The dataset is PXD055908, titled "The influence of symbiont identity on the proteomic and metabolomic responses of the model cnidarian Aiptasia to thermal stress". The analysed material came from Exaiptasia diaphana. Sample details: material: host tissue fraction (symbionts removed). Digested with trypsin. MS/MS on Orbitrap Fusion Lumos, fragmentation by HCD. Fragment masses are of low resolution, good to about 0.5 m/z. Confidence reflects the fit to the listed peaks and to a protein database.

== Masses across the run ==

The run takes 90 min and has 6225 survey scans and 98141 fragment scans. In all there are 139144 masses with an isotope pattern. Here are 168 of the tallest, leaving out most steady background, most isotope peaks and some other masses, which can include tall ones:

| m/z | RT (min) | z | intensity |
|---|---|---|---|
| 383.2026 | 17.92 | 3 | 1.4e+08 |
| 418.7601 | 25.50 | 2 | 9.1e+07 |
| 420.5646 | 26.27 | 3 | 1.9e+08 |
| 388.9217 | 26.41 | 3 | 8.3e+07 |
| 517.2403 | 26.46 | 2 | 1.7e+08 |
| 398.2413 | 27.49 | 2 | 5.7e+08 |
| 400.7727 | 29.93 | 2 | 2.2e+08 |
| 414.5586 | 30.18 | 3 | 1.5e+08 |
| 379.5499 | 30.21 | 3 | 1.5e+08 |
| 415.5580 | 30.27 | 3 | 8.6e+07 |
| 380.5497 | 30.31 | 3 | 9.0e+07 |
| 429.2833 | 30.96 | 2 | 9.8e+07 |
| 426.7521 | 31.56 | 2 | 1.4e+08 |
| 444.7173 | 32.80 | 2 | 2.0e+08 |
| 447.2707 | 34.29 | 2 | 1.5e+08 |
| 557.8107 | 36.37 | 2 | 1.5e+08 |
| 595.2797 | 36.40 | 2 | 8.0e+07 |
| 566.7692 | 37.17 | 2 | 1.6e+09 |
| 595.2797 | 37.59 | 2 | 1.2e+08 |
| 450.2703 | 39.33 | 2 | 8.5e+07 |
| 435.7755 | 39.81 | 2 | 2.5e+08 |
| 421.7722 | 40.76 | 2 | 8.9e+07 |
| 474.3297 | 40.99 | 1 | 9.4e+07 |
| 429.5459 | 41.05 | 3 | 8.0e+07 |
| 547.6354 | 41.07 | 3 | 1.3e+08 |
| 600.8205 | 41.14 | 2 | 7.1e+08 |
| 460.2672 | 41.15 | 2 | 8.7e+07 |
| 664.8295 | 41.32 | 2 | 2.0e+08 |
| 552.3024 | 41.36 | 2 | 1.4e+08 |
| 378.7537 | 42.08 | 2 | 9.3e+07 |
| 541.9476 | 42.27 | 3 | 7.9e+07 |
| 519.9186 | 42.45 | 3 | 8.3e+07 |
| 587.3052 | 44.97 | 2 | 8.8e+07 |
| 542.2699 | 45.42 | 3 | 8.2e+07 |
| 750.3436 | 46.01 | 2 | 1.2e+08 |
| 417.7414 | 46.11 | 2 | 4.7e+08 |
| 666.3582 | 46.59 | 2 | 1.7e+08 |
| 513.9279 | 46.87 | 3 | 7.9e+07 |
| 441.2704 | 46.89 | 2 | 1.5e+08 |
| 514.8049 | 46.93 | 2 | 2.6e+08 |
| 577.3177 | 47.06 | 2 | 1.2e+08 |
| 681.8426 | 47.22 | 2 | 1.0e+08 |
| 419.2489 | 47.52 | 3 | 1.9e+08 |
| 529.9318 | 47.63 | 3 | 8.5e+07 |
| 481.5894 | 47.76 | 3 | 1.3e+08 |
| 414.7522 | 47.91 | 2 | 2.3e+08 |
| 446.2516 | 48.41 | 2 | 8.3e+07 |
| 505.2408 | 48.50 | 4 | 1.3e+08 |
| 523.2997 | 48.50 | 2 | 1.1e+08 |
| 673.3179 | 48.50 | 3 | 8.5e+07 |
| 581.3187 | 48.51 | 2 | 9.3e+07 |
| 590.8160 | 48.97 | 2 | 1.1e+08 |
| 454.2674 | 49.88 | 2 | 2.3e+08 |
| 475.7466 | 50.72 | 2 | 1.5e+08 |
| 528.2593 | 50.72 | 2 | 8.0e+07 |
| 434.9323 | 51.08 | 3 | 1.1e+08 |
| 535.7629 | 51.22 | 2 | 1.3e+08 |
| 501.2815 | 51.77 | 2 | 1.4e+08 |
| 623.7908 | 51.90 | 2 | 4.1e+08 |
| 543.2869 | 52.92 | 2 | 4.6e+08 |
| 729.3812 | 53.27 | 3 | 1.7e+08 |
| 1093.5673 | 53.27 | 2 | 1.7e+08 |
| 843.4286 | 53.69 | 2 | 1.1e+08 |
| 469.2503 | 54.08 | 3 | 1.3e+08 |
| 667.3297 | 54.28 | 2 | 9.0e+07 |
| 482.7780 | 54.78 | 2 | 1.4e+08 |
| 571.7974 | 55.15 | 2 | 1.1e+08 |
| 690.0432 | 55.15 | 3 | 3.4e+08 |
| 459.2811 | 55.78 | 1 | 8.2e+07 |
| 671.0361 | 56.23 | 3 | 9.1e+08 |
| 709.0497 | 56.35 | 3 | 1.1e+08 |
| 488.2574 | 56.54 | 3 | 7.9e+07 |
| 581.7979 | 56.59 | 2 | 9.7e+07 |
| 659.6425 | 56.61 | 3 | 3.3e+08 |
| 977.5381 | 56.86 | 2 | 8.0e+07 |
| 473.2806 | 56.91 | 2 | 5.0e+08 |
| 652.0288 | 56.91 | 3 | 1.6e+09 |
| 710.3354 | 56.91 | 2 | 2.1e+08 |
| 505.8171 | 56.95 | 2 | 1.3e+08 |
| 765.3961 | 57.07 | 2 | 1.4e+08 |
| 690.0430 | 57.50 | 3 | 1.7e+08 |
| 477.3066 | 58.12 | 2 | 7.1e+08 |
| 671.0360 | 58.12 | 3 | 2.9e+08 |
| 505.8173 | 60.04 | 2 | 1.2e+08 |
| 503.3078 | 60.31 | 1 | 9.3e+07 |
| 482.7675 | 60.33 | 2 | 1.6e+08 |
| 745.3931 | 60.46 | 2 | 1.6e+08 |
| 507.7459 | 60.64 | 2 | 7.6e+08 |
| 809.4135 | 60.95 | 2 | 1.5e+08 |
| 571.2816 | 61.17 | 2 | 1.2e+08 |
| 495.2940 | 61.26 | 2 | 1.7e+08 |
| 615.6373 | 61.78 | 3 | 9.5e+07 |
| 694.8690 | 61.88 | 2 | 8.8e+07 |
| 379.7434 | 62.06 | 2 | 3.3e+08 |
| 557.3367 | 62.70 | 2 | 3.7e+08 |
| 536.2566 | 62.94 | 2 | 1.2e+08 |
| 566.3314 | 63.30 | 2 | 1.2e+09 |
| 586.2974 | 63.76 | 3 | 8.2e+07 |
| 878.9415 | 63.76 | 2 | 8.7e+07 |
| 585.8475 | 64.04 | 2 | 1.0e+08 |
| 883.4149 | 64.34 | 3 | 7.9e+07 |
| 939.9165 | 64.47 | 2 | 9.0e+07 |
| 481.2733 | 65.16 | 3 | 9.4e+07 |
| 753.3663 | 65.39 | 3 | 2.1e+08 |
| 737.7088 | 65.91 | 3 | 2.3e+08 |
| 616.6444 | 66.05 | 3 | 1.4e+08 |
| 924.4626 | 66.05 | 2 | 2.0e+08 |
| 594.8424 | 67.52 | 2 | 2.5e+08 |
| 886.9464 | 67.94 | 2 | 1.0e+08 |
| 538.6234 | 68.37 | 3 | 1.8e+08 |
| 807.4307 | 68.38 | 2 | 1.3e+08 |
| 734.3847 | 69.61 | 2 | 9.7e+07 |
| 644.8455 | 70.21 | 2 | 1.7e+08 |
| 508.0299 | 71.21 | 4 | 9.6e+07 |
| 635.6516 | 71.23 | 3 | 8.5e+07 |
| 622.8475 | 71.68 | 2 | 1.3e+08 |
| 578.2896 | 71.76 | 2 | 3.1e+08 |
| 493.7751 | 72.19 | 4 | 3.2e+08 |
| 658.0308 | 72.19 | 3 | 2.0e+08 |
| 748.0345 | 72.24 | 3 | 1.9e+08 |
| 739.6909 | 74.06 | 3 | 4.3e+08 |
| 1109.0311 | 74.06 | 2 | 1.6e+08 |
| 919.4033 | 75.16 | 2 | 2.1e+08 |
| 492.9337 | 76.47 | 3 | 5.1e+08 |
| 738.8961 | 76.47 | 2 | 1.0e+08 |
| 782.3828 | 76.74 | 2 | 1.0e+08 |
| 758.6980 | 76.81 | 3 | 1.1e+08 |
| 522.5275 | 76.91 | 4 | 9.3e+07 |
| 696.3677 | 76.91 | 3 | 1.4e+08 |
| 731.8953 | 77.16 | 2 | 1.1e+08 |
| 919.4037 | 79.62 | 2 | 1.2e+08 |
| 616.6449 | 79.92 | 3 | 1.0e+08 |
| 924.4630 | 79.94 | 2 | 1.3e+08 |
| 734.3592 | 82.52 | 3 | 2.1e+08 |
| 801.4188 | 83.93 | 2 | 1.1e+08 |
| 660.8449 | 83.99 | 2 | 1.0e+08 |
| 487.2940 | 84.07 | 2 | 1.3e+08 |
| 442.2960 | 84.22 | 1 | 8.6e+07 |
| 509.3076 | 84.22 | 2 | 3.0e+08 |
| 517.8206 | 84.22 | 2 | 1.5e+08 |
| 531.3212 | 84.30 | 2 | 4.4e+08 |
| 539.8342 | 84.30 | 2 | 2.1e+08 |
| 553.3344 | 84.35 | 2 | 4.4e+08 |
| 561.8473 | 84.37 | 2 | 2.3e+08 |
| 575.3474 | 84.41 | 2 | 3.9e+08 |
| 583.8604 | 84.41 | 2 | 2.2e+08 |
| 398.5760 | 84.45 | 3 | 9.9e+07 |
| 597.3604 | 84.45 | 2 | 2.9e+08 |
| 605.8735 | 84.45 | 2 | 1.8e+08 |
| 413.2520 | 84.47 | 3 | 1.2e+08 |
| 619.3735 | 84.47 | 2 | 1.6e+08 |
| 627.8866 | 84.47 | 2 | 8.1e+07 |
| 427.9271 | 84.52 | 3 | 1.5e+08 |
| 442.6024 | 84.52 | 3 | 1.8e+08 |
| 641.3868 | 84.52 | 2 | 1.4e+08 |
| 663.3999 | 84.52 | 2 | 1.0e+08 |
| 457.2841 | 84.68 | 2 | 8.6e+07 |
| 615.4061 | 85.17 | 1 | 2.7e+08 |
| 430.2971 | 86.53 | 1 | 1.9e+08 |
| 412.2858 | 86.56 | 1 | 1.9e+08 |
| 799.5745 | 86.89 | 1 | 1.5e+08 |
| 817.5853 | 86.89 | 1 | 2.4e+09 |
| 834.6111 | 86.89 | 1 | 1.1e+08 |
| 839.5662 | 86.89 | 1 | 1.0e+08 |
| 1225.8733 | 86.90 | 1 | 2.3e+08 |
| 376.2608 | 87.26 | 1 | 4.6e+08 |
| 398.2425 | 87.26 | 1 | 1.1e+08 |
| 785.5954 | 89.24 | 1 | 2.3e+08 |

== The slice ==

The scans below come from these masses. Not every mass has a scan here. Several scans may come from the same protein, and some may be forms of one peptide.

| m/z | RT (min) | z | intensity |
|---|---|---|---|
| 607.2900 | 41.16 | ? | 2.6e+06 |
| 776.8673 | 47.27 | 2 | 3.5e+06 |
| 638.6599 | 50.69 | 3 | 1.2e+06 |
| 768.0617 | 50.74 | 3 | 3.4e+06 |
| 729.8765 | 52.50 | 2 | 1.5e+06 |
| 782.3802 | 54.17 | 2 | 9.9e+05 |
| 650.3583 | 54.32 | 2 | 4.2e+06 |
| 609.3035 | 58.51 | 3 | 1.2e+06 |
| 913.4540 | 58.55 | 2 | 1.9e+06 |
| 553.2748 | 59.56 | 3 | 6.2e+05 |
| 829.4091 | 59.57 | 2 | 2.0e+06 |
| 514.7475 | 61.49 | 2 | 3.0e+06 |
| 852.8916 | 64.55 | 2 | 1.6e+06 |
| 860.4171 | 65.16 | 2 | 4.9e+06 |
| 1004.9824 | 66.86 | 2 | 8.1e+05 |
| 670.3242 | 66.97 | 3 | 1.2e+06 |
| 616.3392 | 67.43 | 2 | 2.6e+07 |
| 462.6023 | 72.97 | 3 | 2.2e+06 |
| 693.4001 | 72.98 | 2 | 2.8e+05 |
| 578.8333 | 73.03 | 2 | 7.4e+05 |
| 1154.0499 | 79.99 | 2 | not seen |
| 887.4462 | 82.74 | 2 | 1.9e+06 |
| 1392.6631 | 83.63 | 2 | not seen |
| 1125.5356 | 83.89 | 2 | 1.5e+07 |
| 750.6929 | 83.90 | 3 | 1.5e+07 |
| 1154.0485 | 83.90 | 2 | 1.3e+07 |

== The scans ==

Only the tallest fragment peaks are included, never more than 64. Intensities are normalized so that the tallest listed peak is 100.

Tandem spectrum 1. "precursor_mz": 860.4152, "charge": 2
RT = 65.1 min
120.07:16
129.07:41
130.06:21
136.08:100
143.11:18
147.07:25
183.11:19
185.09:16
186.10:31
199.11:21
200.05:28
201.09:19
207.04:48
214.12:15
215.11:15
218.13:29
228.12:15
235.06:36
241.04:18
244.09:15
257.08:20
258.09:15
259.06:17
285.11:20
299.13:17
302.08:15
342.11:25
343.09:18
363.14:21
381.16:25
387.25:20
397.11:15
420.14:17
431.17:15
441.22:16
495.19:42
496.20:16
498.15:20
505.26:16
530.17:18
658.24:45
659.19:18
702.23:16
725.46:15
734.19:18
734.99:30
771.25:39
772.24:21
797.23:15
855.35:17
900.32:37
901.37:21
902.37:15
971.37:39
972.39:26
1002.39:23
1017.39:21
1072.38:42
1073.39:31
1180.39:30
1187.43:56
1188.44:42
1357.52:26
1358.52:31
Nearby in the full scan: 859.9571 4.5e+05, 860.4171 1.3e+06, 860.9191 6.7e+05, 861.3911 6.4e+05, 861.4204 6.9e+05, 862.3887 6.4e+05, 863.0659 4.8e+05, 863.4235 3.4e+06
Peak labels: y1 +K at 147.07; y2 +A at 218.13; y3 +Y at 381.16; y4 +N at 495.19; y5 +Y at 658.24; y6 +L at 771.25; y7 +E at 900.32; y8 +A at 971.37; y9 +T at 1072.38; y10 +D at 1187.43; y12 +GL at 1357.52; b2 +YA at 235.06; b4 +QG at 420.14; y1-H2O at 129.07; y2-H2O at 200.05; a2 at 207.04; a5 at 505.26; b3 or y3-H2O at 363.14; y4 isotope at 496.20; y5 isotope at 659.19; y6 isotope at 772.24; y7 isotope at 901.37; y8 isotope at 972.39; y9 isotope at 1073.39; y10 isotope at 1188.44
Top candidate: YAQGLDTAELYNYAK
Reliability: almost certain
Source protein: pyridoxal 5'-phosphate synthase (glutamine hydrolyzing) (A0A913XTY1)

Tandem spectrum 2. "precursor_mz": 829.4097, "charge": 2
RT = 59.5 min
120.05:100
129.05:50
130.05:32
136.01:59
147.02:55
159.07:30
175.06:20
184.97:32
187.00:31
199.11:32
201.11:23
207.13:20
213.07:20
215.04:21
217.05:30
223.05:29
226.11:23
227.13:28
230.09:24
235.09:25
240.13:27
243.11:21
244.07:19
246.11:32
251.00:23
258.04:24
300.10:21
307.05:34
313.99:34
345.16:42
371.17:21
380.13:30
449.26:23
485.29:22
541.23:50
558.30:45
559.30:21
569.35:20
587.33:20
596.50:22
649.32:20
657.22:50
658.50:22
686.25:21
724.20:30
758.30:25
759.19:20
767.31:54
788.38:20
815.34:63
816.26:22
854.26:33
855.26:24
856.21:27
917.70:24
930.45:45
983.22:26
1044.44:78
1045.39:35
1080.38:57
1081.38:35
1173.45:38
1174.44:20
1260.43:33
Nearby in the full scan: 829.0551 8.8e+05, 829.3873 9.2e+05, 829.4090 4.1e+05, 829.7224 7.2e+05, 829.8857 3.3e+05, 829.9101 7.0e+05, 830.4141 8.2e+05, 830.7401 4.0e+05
Peak labels: y1 +K at 147.02; y2 +V at 246.11; y3 +V at 345.16; y5 +NV at 558.30; y6 +V at 657.22; y7 +T at 758.30; y8 +G at 815.34; y9 +D at 930.45; y10 +N at 1044.44; y11 +E at 1173.45; y11++ at 587.33; y12 +S at 1260.43; b2 +YS at 251.00; y1-H2O at 129.05; b9-H2O at 983.22; a2 at 223.05; b3-H2O or y7++ at 380.13; imm F at 120.05; y5 isotope at 559.30; y8 isotope at 816.26; y10 isotope at 1045.39; y11 isotope at 1174.44
Top candidate: YSFSENDGTVNVVVK
Reliability: almost certain
Source protein: Calx-beta domain-containing protein (A0A913X3T9)

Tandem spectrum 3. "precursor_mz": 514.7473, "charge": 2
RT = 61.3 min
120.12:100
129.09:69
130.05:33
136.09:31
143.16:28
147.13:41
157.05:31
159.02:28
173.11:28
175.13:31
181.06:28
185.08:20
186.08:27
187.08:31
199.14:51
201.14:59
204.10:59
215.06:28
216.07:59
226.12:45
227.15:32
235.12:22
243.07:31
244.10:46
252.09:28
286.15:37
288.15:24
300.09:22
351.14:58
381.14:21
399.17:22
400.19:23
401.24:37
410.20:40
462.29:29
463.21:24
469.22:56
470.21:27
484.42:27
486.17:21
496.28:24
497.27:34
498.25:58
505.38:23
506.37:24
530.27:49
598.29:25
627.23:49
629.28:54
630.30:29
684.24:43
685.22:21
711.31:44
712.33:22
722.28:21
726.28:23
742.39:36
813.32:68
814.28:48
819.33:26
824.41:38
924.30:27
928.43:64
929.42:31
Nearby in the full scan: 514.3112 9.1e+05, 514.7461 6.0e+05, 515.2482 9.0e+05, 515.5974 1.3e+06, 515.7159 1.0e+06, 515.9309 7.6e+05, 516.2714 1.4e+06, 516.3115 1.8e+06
Peak labels: y1 +K at 147.13; y2 +G at 204.10; y3 +F at 351.14; y4 +F at 498.25; y5 +W at 684.24; y6 +E at 813.32; b2 +SQ at 216.07; y1-H2O at 129.09; y2-H2O at 186.08; imm F at 120.12; imm W at 159.02; y5 isotope at 685.22
Top candidate: SQEWFFGK
Reliability: almost certain
Source protein: Tyrosine-protein kinase (A0A913YB25)

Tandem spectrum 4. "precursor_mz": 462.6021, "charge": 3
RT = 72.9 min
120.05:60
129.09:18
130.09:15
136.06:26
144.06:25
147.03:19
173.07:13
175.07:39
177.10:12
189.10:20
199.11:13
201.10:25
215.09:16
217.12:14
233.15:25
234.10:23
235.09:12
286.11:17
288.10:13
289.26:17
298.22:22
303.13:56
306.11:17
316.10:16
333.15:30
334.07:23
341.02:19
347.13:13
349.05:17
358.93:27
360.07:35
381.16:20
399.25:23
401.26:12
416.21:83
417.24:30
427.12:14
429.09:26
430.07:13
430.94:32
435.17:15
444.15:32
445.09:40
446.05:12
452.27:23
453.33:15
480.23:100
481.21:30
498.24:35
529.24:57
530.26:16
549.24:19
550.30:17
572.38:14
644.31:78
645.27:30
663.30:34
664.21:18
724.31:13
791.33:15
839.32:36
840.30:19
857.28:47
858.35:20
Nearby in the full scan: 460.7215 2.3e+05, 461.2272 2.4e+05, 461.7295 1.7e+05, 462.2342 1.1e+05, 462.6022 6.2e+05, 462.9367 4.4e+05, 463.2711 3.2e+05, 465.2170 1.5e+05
Peak labels: y1 +R at 175.07; y2 +Q at 303.13; y3 +L at 416.21; y4 +L at 529.24; y5 +D at 644.31; y6 +F at 791.33; y7++ +P at 445.09; y9++ +RV at 572.38; b4 at 498.24; b5++ +P at 298.22; b7 +FD at 857.28; b7++ at 429.09; y2-NH3 at 286.11; b3-H2O at 381.16; b4-H2O at 480.23; b5-H2O++ at 289.26; b6-H2O at 724.31; a2 at 215.09; imm F at 120.05; y3 isotope at 417.24; y4 isotope at 530.26; y5 isotope at 645.27; b7 isotope at 858.35
Top candidate: ELRVPFDLLQR
Reliability: almost certain
Source protein: pyridoxal 5'-phosphate synthase (glutamine hydrolyzing) (A0A913XTY1)

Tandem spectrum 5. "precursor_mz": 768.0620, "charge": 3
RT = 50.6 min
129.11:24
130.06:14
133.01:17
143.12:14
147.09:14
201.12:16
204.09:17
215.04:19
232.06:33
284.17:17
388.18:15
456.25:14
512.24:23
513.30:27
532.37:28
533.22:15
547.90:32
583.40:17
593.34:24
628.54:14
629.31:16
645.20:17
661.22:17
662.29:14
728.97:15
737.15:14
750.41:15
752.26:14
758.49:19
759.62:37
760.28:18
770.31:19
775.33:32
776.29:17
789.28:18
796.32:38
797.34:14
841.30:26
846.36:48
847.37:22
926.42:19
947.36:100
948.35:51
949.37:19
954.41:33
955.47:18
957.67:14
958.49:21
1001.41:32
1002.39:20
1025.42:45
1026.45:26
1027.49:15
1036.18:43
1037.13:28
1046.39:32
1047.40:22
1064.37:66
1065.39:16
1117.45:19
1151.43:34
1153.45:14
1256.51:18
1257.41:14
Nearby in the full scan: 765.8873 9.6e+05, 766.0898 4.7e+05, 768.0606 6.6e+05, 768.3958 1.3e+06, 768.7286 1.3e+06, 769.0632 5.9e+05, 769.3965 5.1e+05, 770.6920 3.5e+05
Peak labels: y1 +K at 147.09; y3 +QL at 388.18; y6 +EGS at 661.22; y7 +N at 775.33; y8 +A at 846.36; y9 +T at 947.36; y10 +V at 1046.39; y11 +A at 1117.45; y20++ at 1036.18; b2 +AC[Carbamidomethyl] at 232.06; b6 at 645.20; b8 +PV at 841.30; b9 +I at 954.41; b10 +A at 1025.42; b10++ at 513.30; b11++ +C[Carbamidomethyl] at 593.34; b12 +A at 1256.51; b12++ at 629.31; b14++ +VT at 728.97; a9 at 926.42; y7 isotope at 776.29; y8 isotope at 847.37; y9 isotope at 948.35; b9 isotope at 955.47; b10 isotope at 1026.45; y10 isotope at 1047.40; b12 isotope at 1257.41
Top candidate: AC[Carbamidomethyl]GVTRPVIAC[Carbamidomethyl]AVTANEGSQLK
Reliability: almost certain
Source protein: Ribosomal protein eL8/eL30/eS12/Gadd45 domain-containing protein (A0A913XD96)

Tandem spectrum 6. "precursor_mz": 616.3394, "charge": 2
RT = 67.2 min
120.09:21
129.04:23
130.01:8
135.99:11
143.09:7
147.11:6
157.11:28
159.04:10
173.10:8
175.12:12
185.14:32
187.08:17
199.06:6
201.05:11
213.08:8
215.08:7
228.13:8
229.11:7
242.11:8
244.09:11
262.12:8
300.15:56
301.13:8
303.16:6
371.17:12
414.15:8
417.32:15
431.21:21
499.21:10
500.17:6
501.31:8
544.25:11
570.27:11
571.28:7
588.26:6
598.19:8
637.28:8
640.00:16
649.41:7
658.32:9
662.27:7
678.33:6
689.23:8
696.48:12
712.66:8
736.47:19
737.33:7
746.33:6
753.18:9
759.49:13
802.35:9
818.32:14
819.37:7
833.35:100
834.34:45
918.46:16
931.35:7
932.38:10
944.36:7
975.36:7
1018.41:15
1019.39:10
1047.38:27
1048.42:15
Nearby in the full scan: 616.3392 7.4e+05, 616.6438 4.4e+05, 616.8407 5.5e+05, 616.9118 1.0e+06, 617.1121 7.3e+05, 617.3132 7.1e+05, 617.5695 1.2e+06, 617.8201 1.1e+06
Peak labels: y1 +R at 175.12; y2 +S at 262.12; y5 +VFE at 637.28; y6 +V at 736.47; y7 +P at 833.35; y7++ at 417.32; y8 +V at 932.38; b2 +AI at 185.14; b3 +D at 300.15; y2-H2O at 244.09; a4 at 371.17; a2 or y1-H2O at 157.11; imm F at 120.09; y6 isotope at 737.33; y7 isotope at 834.34
Top candidate: AIDVPVVFESR
Reliability: almost certain
Source protein: Calx-beta domain-containing protein (A0A913X3T9)

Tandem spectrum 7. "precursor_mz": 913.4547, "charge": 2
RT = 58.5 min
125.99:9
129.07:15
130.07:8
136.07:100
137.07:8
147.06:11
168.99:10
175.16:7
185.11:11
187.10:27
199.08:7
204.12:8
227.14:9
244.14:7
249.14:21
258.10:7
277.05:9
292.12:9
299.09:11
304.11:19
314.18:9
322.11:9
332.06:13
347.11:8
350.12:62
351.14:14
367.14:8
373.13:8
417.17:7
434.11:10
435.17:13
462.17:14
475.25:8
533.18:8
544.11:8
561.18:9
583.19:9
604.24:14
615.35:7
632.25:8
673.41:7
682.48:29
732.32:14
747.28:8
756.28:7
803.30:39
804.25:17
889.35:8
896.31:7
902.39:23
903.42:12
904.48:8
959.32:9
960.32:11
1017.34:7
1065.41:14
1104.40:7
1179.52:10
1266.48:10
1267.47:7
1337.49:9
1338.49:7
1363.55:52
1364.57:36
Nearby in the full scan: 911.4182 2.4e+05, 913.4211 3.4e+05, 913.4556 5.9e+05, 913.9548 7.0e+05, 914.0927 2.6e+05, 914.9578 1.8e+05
Peak labels: y1 +K at 147.06; y3 +SI at 347.11; y4 +Q at 475.25; y5 +E at 604.24; y6 +Q at 732.32; y7 +A at 803.30; y8 +V at 902.39; y9 +Y at 1065.41; y9++ at 533.18; y10 +N at 1179.52; y11 +S at 1266.48; y12 +P at 1363.55; y12++ at 682.48; b2 +EG at 187.10; b3 +Y at 350.12; y1-H2O at 129.07; y12-H2O++ at 673.41; b2-H2O at 168.99; b3-H2O at 332.06; a3 at 322.11; a4 at 435.17; a8 at 896.31; imm Y at 136.07; b3 isotope at 351.14; y7 isotope at 804.25; y8 isotope at 903.42; y11 isotope at 1267.47; y12 isotope at 1364.57
Top candidate: EGYIPSNYVAQEQSIK
Reliability: almost certain
Source protein: Tyrosine-protein kinase (A0A913YB25)

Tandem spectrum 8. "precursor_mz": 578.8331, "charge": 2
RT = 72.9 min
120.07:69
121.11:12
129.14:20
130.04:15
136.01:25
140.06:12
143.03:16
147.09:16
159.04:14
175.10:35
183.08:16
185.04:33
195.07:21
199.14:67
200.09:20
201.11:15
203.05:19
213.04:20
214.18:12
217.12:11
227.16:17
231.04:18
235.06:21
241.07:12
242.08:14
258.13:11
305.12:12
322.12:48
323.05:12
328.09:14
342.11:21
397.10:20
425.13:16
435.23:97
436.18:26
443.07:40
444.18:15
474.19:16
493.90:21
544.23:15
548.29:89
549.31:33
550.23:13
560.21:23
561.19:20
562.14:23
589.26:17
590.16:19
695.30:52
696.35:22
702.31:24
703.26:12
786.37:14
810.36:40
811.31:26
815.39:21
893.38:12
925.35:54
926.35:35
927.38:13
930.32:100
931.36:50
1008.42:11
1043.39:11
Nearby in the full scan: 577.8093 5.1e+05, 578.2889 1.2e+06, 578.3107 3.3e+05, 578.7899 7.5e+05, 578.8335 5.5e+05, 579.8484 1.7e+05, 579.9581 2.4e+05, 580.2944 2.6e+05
Peak labels: y1 +R at 175.10; y4 +EGI at 474.19; y5 +D at 589.26; y6 +L at 702.31; y7 +L at 815.39; y8 +D at 930.32; y9 +I at 1043.39; b2 +LI at 227.16; b3 +D at 342.11; y3-NH3 at 328.09; a2 at 199.14; y6 isotope at 703.26; y8 isotope at 931.36
Top candidate: LIDLLDEGIR
Reliability: highly likely
Source protein: arginine--tRNA ligase (A0A913Y2B7)

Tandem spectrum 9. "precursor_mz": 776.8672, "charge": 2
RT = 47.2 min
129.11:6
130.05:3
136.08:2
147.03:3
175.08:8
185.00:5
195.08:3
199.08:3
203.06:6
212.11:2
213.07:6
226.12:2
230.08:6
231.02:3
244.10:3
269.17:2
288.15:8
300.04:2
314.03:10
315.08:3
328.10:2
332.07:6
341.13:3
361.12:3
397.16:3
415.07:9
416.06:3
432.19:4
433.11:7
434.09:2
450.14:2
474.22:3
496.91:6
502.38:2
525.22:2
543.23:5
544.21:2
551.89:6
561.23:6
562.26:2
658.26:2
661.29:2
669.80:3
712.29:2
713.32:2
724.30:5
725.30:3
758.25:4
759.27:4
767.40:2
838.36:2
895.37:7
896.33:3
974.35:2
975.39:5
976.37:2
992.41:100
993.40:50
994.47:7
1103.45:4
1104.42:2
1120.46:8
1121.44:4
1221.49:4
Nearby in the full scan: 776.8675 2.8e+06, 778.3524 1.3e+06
Peak labels: y3 +SVR at 361.12; y4 +L at 474.22; y6 +YS at 724.30; y7 +N at 838.36; y8 +G at 895.37; y9 +P at 992.41; y10 +Q at 1120.46; y11 +T at 1221.49; b2 +DS at 203.06; b3 +E at 332.07; b4 +T at 433.11; b6 +QP at 658.26; y10-NH3 at 1103.45; b2-H2O at 185.00; b3-H2O at 314.03; b4-H2O at 415.07; imm Y at 136.08; b4 isotope at 434.09; y6 isotope at 725.30; y8 isotope at 896.33; y9 isotope at 993.40; y10-NH3 isotope at 1104.42; y10 isotope at 1121.44
Top candidate: DSETQPGNYSLSVR
Reliability: almost certain
Source protein: Tyrosine-protein kinase (A0A913YB25)

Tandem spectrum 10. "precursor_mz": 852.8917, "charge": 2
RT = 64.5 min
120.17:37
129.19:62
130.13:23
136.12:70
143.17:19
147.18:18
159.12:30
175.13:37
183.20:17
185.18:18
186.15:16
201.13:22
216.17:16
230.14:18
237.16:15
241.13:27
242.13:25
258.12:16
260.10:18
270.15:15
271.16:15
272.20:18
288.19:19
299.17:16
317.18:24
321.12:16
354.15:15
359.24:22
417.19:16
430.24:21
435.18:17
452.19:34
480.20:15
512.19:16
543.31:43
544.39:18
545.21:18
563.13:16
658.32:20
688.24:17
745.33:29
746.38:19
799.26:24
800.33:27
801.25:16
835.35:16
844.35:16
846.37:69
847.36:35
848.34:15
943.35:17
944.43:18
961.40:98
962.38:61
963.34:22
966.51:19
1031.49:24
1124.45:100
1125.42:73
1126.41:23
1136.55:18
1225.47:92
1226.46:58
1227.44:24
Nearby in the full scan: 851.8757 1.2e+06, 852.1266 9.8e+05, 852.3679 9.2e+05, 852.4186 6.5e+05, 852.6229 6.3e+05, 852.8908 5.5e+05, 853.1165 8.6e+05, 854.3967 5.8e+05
Peak labels: y1 +R at 175.13; y2 +L at 288.19; y3 +A at 359.24; y4 +A at 430.24; y5 +L at 543.31; y6 +D at 658.32; y7 +S at 745.33; y8 +T at 846.37; y9 +D at 961.40; y10 +Y at 1124.45; y11 +T at 1225.47; b3 +SDG at 260.10; b4 +G at 317.18; b5 +Y at 480.20; y2-H2O at 270.15; y9-NH3 at 944.43; b6-H2O at 563.13; imm Y at 136.12; y5 isotope at 544.39; y8 isotope at 847.36; y9 isotope at 962.38; y10 isotope at 1125.42; y11 isotope at 1226.46
Top candidate: SDGGYTYDTSDLAALR
Reliability: almost certain
Source protein: arginine--tRNA ligase (A0A913Y2B7)

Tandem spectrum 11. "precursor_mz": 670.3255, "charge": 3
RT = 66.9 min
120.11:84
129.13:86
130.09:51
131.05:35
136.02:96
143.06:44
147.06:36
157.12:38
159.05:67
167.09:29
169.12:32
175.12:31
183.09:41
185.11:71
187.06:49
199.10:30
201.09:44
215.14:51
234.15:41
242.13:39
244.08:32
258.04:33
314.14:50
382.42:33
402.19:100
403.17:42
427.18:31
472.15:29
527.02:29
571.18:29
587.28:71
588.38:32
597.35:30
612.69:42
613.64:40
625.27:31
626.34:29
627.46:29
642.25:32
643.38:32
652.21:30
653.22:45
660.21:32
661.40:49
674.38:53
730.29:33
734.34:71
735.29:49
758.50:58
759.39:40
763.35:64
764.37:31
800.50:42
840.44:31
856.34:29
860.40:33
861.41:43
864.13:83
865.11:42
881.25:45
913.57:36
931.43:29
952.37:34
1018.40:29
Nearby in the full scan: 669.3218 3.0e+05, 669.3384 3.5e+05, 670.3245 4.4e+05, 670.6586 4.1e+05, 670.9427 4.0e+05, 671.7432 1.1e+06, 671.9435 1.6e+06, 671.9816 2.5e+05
Peak labels: y1 +K at 147.06; y2 +S at 234.15; y4 +PA at 402.19; y6 +GQ at 587.28; y7 +F at 734.34; y8 +M[Oxidation] at 881.25; y9 +A at 952.37; b2 +LA at 185.11; b3 +E at 314.14; b4 +L at 427.18; b2-H2O at 167.09; a2 at 157.12; imm F at 120.11; y6 isotope at 588.38
Top candidate: LAELSEDLGEAM[Oxidation]FGQPASK
Reliability: almost certain
Source protein: pyridoxal 5'-phosphate synthase (glutamine hydrolyzing) (A0A913XTY1)

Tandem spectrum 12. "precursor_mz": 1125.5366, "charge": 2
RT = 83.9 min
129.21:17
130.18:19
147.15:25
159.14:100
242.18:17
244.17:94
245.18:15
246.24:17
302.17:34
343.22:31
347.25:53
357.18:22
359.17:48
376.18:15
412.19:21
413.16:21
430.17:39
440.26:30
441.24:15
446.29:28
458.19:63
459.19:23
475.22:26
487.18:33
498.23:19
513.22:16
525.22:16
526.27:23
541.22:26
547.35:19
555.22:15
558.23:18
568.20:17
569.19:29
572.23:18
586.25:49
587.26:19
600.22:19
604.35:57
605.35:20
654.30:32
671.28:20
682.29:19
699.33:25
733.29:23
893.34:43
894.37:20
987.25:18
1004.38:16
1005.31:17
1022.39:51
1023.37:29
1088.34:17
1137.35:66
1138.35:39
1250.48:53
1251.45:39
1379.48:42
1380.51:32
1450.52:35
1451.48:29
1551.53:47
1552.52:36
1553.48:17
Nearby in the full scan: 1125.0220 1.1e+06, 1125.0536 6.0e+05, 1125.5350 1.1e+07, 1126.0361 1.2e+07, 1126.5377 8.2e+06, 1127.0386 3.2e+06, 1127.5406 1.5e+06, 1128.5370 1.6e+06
Peak labels: y1 +K at 147.15; y2 +V at 246.24; y3 +T at 347.25; y4 +V at 446.29; y5 +T at 547.35; y6 +G at 604.35; y7 +E at 733.29; y8 +C[Carbamidomethyl] at 893.34; y9 +E at 1022.39; y10 +D at 1137.35; y11 +L at 1250.48; y12 +E at 1379.48; y13 +A at 1450.52; y14 +T at 1551.53; b3 +VGW at 343.22; b4 +D at 458.19; b5 +Q at 586.25; b6 +I at 699.33; y9-H2O at 1004.38; y9-NH3 at 1005.31; b4-H2O at 440.26; b5-H2O at 568.20; b6-NH3 at 682.29; a4 at 430.17; a5 at 558.23; a6 at 671.28; a2 or y1-H2O at 129.21; b5-NH3 or y10++ at 569.19; imm W at 159.14; b4 isotope at 459.19; y6 isotope at 605.35; y8 isotope at 894.37; y9 isotope at 1023.37; y10 isotope at 1138.35; y11 isotope at 1251.45; y12 isotope at 1380.51; y13 isotope at 1451.48; y14 isotope at 1552.52
Top candidate: VGWDQITAELDEC[Carbamidomethyl]EGTVTVK
Reliability: almost certain
Source protein: Calx-beta domain-containing protein (A0A913X3T9)

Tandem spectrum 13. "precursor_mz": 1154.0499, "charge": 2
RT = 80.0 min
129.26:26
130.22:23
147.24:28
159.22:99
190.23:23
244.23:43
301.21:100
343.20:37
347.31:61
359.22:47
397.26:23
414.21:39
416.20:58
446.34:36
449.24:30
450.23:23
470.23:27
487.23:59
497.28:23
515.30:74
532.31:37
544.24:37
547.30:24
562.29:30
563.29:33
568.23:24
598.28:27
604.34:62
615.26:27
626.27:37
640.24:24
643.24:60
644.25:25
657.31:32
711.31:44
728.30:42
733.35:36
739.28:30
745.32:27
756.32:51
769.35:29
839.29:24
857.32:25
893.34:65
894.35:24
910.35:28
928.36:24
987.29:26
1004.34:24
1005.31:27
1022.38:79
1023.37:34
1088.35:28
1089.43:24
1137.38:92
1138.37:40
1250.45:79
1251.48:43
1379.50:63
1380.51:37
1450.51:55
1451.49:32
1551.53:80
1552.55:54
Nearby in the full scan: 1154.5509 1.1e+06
Compared with scan 12, the neutral mass is about 57.03 Da heavier. The peaks in common include scan 12's y7, y8, y9, y10, y11, y12, y13 and y14. Moved by the same mass: that scan's b4 to 515.30, b5 to 643.24, b6 to 756.32.
Peak labels: y1 +K at 147.24; y3 +TV at 347.31; y4 +V at 446.34; y5 +T at 547.30; y6 +G at 604.34; y7 +E at 733.35; y8 +C[Carbamidomethyl] at 893.34; y9 +E at 1022.38; y10 +D at 1137.38; y11 +L at 1250.45; y12 +E at 1379.50; y13 +A at 1450.51; y14 +T at 1551.53; b3 +VGW at 343.20; b4 +D[Carbamidomethyl] at 515.30; b5 +Q at 643.24; b6 +I at 756.32; b7 +T at 857.32; b8 +A at 928.36; y9-H2O at 1004.34; y9-NH3 at 1005.31; b4-H2O at 497.28; b6-NH3 at 739.28; b7-H2O at 839.29; b8-H2O at 910.35; a5 at 615.26; a2 or y1-H2O at 129.26; b5-NH3 or y11++ at 626.27; imm W at 159.22; b5 isotope at 644.25; y8 isotope at 894.35; y9 isotope at 1023.37; y10 isotope at 1138.37; y11 isotope at 1251.48; y12 isotope at 1380.51; y13 isotope at 1451.49; y14 isotope at 1552.55
Top candidate: VGWD[Carbamidomethyl]QITAELDEC[Carbamidomethyl]EGTVTVK
Reliability: more likely than not
Source protein: Calx-beta domain-containing protein (A0A913X3T9), if the peptide is right

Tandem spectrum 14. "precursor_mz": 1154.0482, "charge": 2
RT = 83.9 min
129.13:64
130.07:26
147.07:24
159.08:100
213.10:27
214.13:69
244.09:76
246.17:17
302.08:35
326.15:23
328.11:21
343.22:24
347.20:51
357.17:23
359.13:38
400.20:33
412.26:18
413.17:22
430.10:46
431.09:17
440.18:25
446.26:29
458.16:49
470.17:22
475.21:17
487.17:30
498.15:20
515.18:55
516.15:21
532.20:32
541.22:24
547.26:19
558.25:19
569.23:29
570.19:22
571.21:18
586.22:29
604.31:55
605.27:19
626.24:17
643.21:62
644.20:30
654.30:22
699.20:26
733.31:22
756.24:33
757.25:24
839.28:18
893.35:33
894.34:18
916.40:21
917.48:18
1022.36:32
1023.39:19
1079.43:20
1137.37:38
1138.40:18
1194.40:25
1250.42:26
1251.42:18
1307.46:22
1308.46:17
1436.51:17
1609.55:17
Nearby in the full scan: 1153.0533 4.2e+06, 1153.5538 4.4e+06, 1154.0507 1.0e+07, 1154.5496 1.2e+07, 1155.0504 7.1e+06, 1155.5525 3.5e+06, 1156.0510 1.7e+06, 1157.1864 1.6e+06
Against scan 12, the neutral mass is about 57.02 Da heavier. The peaks in common include scan 12's y4, y5, y6, y7, y8, y9, y10 and y11. Shifted by that mass: that scan's b3 to 400.20, b4 to 515.18, b5 to 643.21, b6 to 756.24.
Peak labels: y1 +K at 147.07; y2 +V at 246.17; y3 +T at 347.20; y4 +V at 446.26; y5 +T at 547.26; y6 +G at 604.31; y7 +E at 733.31; y8 +C[Carbamidomethyl] at 893.35; y9 +E at 1022.36; y10 +D at 1137.37; y10++ at 569.23; y11 +L at 1250.42; b2 +[Carbamidomethyl]-VG at 214.13; b3 +W at 400.20; b4 +D at 515.18; b5 +Q at 643.21; b6 +I at 756.24; y6-H2O at 586.22; b4-NH3 at 498.15; b5-NH3 at 626.24; b7-H2O at 839.28; a1 at 129.13; a4 at 487.17; imm W at 159.08; b4 isotope at 516.15; y6 isotope at 605.27; b5 isotope at 644.20; y8 isotope at 894.34; y9 isotope at 1023.39; y10 isotope at 1138.40; y11 isotope at 1251.42
Top candidate: [Carbamidomethyl]-VGWDQITAELDEC[Carbamidomethyl]EGTVTVK
Reliability: about even
Source protein: Calx-beta domain-containing protein (A0A913X3T9), if the peptide is right

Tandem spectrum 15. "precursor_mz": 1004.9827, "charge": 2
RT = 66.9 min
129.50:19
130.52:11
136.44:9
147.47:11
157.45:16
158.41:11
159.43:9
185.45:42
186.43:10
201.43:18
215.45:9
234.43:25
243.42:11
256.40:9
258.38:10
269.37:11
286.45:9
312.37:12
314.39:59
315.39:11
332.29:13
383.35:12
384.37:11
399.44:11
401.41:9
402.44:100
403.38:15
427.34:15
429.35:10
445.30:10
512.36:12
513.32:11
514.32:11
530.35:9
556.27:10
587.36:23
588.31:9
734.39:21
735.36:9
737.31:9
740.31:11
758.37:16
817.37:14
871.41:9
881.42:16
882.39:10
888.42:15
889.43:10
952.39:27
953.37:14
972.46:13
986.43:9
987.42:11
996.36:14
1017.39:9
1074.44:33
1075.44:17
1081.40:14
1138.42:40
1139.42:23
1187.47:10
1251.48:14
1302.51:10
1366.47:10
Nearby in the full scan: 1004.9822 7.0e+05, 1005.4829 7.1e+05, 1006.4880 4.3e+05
Same neutral mass as scan 11, in a different charge state and at about the same time. Recurring here: scan 11's b2, b3, b4, y4, y6, y7, y8 and y9.
Peak labels: y4 at 402.44; y5 +Q at 530.35; y6 +G at 587.36; y7 +F at 734.39; y8 +M[Oxidation] at 881.42; y9 +A at 952.39; y10 +E at 1081.40; y11 +G at 1138.42; y12 +L at 1251.48; y13 +D at 1366.47; b2 +LA at 185.45; b3 +E at 314.39; b4 +L at 427.34; b5 +S at 514.32; b7 +ED at 758.37; b8 +L at 871.41; y5-H2O at 512.36; b7-H2O at 740.31; y4 isotope at 403.38; y6 isotope at 588.31; y7 isotope at 735.36; y8 isotope at 882.39; y9 isotope at 953.37; y11 isotope at 1139.42
Top candidate: LAELSEDLGEAM[Oxidation]FGQPASK
Reliability: almost certain
Source protein: pyridoxal 5'-phosphate synthase (glutamine hydrolyzing) (A0A913XTY1)

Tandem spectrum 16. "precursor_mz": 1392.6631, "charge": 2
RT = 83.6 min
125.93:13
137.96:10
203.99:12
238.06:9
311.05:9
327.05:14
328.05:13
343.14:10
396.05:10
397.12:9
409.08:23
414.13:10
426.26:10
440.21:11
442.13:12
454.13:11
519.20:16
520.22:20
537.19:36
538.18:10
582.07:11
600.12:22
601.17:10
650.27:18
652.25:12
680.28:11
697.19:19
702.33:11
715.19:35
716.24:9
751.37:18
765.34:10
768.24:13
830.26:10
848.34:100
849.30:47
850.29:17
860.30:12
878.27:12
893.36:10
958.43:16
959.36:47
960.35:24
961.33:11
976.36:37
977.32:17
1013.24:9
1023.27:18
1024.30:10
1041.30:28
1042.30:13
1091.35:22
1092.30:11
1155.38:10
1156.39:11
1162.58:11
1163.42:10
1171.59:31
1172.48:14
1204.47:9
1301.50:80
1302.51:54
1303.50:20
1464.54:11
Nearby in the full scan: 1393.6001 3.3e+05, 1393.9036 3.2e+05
Peak labels: y3 +FDK at 409.08; y4 +Q at 537.19; y5 +I at 650.27; y6 +T at 751.37; y7 +P at 848.34; y8 +Q at 976.36; y9 +D at 1091.35; y10 +L at 1204.47; y11 +P at 1301.50; y21++ at 1171.59; b3 +VDL at 328.05; b4 +N at 442.13; b11 at 1041.30; b12 +D at 1156.39; y4-H2O at 519.20; y4-NH3 at 520.22; y8-H2O at 958.43; y8-NH3 at 959.36; b11-H2O at 1023.27; a4 at 414.13; y12 or b14-H2O at 1464.54; y4 isotope at 538.18; y7 isotope at 849.30; y8-NH3 isotope at 960.35; y8 isotope at 977.32; b11 isotope at 1042.30; y9 isotope at 1092.30; y11 isotope at 1302.51
Top candidate: VDLNPGSATADDYYPLDQPTIQFDK isolated at M+1
Reliability: almost certain
Source protein: Calx-beta domain-containing protein (A0A913X3T9)

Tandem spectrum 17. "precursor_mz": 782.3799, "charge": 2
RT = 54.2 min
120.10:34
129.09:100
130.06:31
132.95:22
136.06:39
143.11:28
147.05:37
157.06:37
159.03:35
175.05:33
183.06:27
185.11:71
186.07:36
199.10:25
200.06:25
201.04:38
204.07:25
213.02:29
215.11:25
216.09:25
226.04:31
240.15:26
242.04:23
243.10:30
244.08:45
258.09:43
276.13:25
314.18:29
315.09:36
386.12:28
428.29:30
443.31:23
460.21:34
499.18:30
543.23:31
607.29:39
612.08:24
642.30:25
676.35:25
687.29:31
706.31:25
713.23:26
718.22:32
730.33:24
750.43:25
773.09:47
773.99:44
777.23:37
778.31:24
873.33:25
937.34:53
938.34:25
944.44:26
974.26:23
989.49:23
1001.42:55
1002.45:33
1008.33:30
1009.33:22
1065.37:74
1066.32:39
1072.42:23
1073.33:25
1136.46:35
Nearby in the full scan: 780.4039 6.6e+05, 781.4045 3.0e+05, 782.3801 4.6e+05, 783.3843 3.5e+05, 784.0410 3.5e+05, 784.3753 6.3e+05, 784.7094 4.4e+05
Peak labels: y1 +K at 147.05; y2 +E at 276.13; y4 +AL at 460.21; y5 +M[Oxidation] at 607.29; y6 +V at 706.31; y7 +A at 777.23; y8 +C[Carbamidomethyl] at 937.34; y9 +A at 1008.33; y10 +G at 1065.37; y11 +A at 1136.46; b2 +IA at 185.11; b3 +E at 314.18; b4 +N at 428.29; b5 +A at 499.18; y1-H2O at 129.09; a2 at 157.06; precursor-H2O++ at 773.09; y7 isotope at 778.31; y8 isotope at 938.34; y9 isotope at 1009.33; y10 isotope at 1066.32
Top candidate: IAENAGAC[Carbamidomethyl]AVM[Oxidation]ALEK
Reliability: almost certain
Source protein: pyridoxal 5'-phosphate synthase (glutamine hydrolyzing) (A0A913XTY1)

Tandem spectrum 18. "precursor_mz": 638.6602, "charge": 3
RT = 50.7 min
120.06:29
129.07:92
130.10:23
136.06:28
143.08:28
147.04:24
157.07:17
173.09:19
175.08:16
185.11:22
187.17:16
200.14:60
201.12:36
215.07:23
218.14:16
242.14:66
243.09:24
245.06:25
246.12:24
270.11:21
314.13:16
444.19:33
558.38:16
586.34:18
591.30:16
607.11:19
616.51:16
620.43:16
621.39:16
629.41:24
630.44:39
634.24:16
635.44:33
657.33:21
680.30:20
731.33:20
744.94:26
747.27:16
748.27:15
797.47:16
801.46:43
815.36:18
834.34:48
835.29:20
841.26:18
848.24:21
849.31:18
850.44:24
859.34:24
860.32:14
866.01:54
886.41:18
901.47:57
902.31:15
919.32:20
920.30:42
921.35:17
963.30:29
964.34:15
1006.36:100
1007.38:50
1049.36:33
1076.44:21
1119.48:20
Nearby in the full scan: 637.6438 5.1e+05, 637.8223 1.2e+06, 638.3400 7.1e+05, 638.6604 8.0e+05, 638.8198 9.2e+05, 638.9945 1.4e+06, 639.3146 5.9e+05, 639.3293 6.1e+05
Relative to scan 2, the neutral mass is about 256.15 Da heavier. Shared peaks include that scan's y1, y5, y6 and y8.
Peak labels: y1 +K at 147.04; y3++ +VV at 173.09; y4 +V at 444.19; y5 +N at 558.38; y6 +V at 657.33; y8 +GT at 815.36; b11++ at 629.41; b11-H2O++ at 620.43; y1-H2O or b2++ at 129.07; imm F at 120.06; imm Y at 136.06
Top candidate: QKYSFSENDGTVNVVVK
Reliability: highly likely
Source protein: Calx-beta domain-containing protein (A0A913X3T9)

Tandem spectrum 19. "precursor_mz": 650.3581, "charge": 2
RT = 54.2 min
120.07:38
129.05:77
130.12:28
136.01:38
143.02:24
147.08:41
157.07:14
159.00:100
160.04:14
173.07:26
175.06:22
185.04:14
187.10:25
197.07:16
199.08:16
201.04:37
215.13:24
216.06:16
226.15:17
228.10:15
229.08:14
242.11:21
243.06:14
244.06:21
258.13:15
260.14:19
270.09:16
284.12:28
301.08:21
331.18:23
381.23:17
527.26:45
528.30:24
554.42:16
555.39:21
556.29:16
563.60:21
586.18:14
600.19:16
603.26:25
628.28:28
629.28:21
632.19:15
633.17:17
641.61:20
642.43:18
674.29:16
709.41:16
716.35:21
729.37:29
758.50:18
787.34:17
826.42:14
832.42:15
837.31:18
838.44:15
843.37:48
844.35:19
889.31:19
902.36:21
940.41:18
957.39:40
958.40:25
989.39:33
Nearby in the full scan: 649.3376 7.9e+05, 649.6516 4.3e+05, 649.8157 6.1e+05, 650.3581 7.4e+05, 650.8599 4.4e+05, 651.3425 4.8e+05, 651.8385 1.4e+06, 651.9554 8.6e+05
Peak labels: y1 +K at 147.08; y2 +I at 260.14; y3 +A at 331.18; y5 +PV at 527.26; y6 +T at 628.28; y7 +T at 729.37; y8 +N at 843.37; y9 +N at 957.39; b2 +GV at 157.07; y2-H2O at 242.11; y8-NH3 at 826.42; y9-NH3 at 940.41; a2 at 129.05; imm W at 159.00; y8 isotope at 844.35; y9 isotope at 958.40
Top candidate: GVWNNTTPVAIK
Reliability: almost certain
Source protein: Tyrosine-protein kinase (A0A913YB25)

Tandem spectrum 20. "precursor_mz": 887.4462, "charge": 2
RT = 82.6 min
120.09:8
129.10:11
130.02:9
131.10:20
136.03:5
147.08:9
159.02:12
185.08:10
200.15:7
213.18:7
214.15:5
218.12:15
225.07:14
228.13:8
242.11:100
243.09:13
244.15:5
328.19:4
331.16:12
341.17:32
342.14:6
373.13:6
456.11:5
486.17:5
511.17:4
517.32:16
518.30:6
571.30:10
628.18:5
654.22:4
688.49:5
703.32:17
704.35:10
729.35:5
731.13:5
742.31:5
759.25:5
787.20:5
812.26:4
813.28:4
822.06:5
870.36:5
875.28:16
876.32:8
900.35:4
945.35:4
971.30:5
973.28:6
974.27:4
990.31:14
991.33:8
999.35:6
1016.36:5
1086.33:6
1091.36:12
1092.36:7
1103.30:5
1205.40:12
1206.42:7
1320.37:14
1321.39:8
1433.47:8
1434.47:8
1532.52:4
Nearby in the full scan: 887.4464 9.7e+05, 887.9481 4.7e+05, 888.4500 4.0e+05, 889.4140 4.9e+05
Peak labels: y1 +K at 147.08; y2 +A at 218.12; y3 +L at 331.16; y4 +W at 517.32; y5 +W at 703.32; y7 +GD at 875.28; y8 +D at 990.31; y9 +T at 1091.36; y10 +N at 1205.40; y11 +D at 1320.37; y12 +L at 1433.47; y13 +V at 1532.52; b2 +LQ at 242.11; b3 +V at 341.17; y1-H2O at 129.10; y2-H2O at 200.15; y8-NH3 at 973.28; b2-NH3 at 225.07; imm W at 159.02; y4 isotope at 518.30; y5 isotope at 704.35; y7 isotope at 876.32; y8-NH3 isotope at 974.27; y8 isotope at 991.33; y9 isotope at 1092.36; y10 isotope at 1206.42; y11 isotope at 1321.39; y12 isotope at 1434.47
Top candidate: LQVLDNTDGDWWLAK
Reliability: almost certain
Source protein: Tyrosine-protein kinase (A0A913YB25)

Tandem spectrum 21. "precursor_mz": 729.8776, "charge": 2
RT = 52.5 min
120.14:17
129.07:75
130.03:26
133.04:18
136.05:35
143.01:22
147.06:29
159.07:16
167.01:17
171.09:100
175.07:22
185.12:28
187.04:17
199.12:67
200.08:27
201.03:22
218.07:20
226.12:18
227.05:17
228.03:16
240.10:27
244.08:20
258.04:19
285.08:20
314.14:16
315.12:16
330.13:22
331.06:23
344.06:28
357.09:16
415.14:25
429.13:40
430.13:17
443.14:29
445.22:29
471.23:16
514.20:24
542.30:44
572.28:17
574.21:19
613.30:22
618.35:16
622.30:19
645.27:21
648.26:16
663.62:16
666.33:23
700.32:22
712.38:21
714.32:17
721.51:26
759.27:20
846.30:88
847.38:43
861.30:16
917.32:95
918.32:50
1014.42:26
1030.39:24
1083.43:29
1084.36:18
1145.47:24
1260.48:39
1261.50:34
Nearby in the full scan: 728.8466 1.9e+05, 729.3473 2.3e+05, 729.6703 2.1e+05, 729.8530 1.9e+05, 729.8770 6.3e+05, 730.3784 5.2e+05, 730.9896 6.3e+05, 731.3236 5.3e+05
Peak labels: y1 +K at 147.06; y2 +A at 218.07; y3 +I at 331.06; y4 +N at 445.22; y5 +E at 574.21; y6 +A at 645.27; y7 +N at 759.27; y8 +S at 846.30; y9 +A at 917.32; y10 +L at 1030.39; y11 +D at 1145.47; y12 +D at 1260.48; b2 +VV at 199.12; b3 +D at 314.14; b4 +D at 429.13; b5 +L at 542.30; b6 +A at 613.30; b7 +S at 700.32; b10 +NAE at 1014.42; y1-H2O at 129.07; a2 at 171.09; a5 at 514.20; y8 isotope at 847.38; y9 isotope at 918.32; y12 isotope at 1261.50
Top candidate: VVDDLASNAENIAK
Reliability: almost certain
Source protein: L-fucose kinase (A0A913YE08)

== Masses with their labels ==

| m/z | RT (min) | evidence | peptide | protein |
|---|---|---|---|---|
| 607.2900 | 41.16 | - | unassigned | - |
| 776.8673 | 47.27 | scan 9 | DSETQPGNYSLSVR | Tyrosine-protein kinase (A0A913YB25) |
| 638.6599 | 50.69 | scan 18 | QKYSFSENDGTVNVVVK | Calx-beta domain-containing protein (A0A913X3T9) |
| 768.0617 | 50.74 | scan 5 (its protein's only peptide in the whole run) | AC[Carbamidomethyl]GVTRPVIAC[Carbamidomethyl]AVTANEGSQLK | Ribosomal protein eL8/eL30/eS12/Gadd45 domain-containing protein (A0A913XD96) (rests on one peptide) |
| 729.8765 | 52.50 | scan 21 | VVDDLASNAENIAK | L-fucose kinase (A0A913YE08) |
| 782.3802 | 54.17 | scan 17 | IAENAGAC[Carbamidomethyl]AVM[Oxidation]ALEK | pyridoxal 5'-phosphate synthase (glutamine hydrolyzing) (A0A913XTY1) |
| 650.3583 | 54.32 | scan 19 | GVWNNTTPVAIK | Tyrosine-protein kinase (A0A913YB25) |
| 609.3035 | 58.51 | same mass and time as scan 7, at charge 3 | EGYIPSNYVAQEQSIK | Tyrosine-protein kinase (A0A913YB25) |
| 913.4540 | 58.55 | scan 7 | EGYIPSNYVAQEQSIK | Tyrosine-protein kinase (A0A913YB25) |
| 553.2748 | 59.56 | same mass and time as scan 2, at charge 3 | YSFSENDGTVNVVVK | Calx-beta domain-containing protein (A0A913X3T9) |
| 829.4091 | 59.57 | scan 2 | YSFSENDGTVNVVVK | Calx-beta domain-containing protein (A0A913X3T9) |
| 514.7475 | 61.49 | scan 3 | SQEWFFGK | Tyrosine-protein kinase (A0A913YB25) |
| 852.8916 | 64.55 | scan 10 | SDGGYTYDTSDLAALR | arginine--tRNA ligase (A0A913Y2B7) |
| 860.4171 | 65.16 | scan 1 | YAQGLDTAELYNYAK | pyridoxal 5'-phosphate synthase (glutamine hydrolyzing) (A0A913XTY1) |
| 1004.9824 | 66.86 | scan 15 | LAELSEDLGEAM[Oxidation]FGQPASK | pyridoxal 5'-phosphate synthase (glutamine hydrolyzing) (A0A913XTY1) |
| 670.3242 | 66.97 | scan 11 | LAELSEDLGEAM[Oxidation]FGQPASK | pyridoxal 5'-phosphate synthase (glutamine hydrolyzing) (A0A913XTY1) |
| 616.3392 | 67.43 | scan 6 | AIDVPVVFESR | Calx-beta domain-containing protein (A0A913X3T9) |
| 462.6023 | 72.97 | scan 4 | ELRVPFDLLQR | pyridoxal 5'-phosphate synthase (glutamine hydrolyzing) (A0A913XTY1) |
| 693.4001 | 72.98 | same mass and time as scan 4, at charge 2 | ELRVPFDLLQR | pyridoxal 5'-phosphate synthase (glutamine hydrolyzing) (A0A913XTY1) |
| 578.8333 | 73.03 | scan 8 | LIDLLDEGIR | arginine--tRNA ligase (A0A913Y2B7) |
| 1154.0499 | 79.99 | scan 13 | VGWD[Carbamidomethyl]QITAELDEC[Carbamidomethyl]EGTVTVK (uncertain) | Calx-beta domain-containing protein (A0A913X3T9), if the peptide is right |
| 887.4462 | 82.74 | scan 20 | LQVLDNTDGDWWLAK | Tyrosine-protein kinase (A0A913YB25) |
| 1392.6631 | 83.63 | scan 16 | VDLNPGSATADDYYPLDQPTIQFDK isolated at M+1 | Calx-beta domain-containing protein (A0A913X3T9) |
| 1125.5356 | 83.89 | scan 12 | VGWDQITAELDEC[Carbamidomethyl]EGTVTVK | Calx-beta domain-containing protein (A0A913X3T9) |
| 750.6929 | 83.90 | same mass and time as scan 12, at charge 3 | VGWDQITAELDEC[Carbamidomethyl]EGTVTVK | Calx-beta domain-containing protein (A0A913X3T9) |
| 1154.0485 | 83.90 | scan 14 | [Carbamidomethyl]-VGWDQITAELDEC[Carbamidomethyl]EGTVTVK (uncertain) | Calx-beta domain-containing protein (A0A913X3T9), if the peptide is right |

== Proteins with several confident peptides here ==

- Scans 1, 4, 11, 15 and 17: 4 peptides of pyridoxal 5'-phosphate synthase (glutamine hydrolyzing) (A0A913XTY1). These scans cover residues 140-154, 280-305 and 371-389 of its 394 residues.
- Scans 2, 6, 12, 16 and 18: 5 peptides of Calx-beta domain-containing protein (A0A913X3T9). These scans cover residues 83-102, 117-141, 201-217 and 245-255 of its 310 residues. Scans 13 and 14 may belong here too.
- Scans 3, 7, 9, 19 and 20: 5 peptides of Tyrosine-protein kinase (A0A913YB25). These scans cover residues 606-620, 627-650, 674-687 and 780-791 of its 1029 residues.
- Scans 8 and 10: 2 peptides of arginine--tRNA ligase (A0A913Y2B7). These scans cover residues 351-366 and 435-444 of its 632 residues.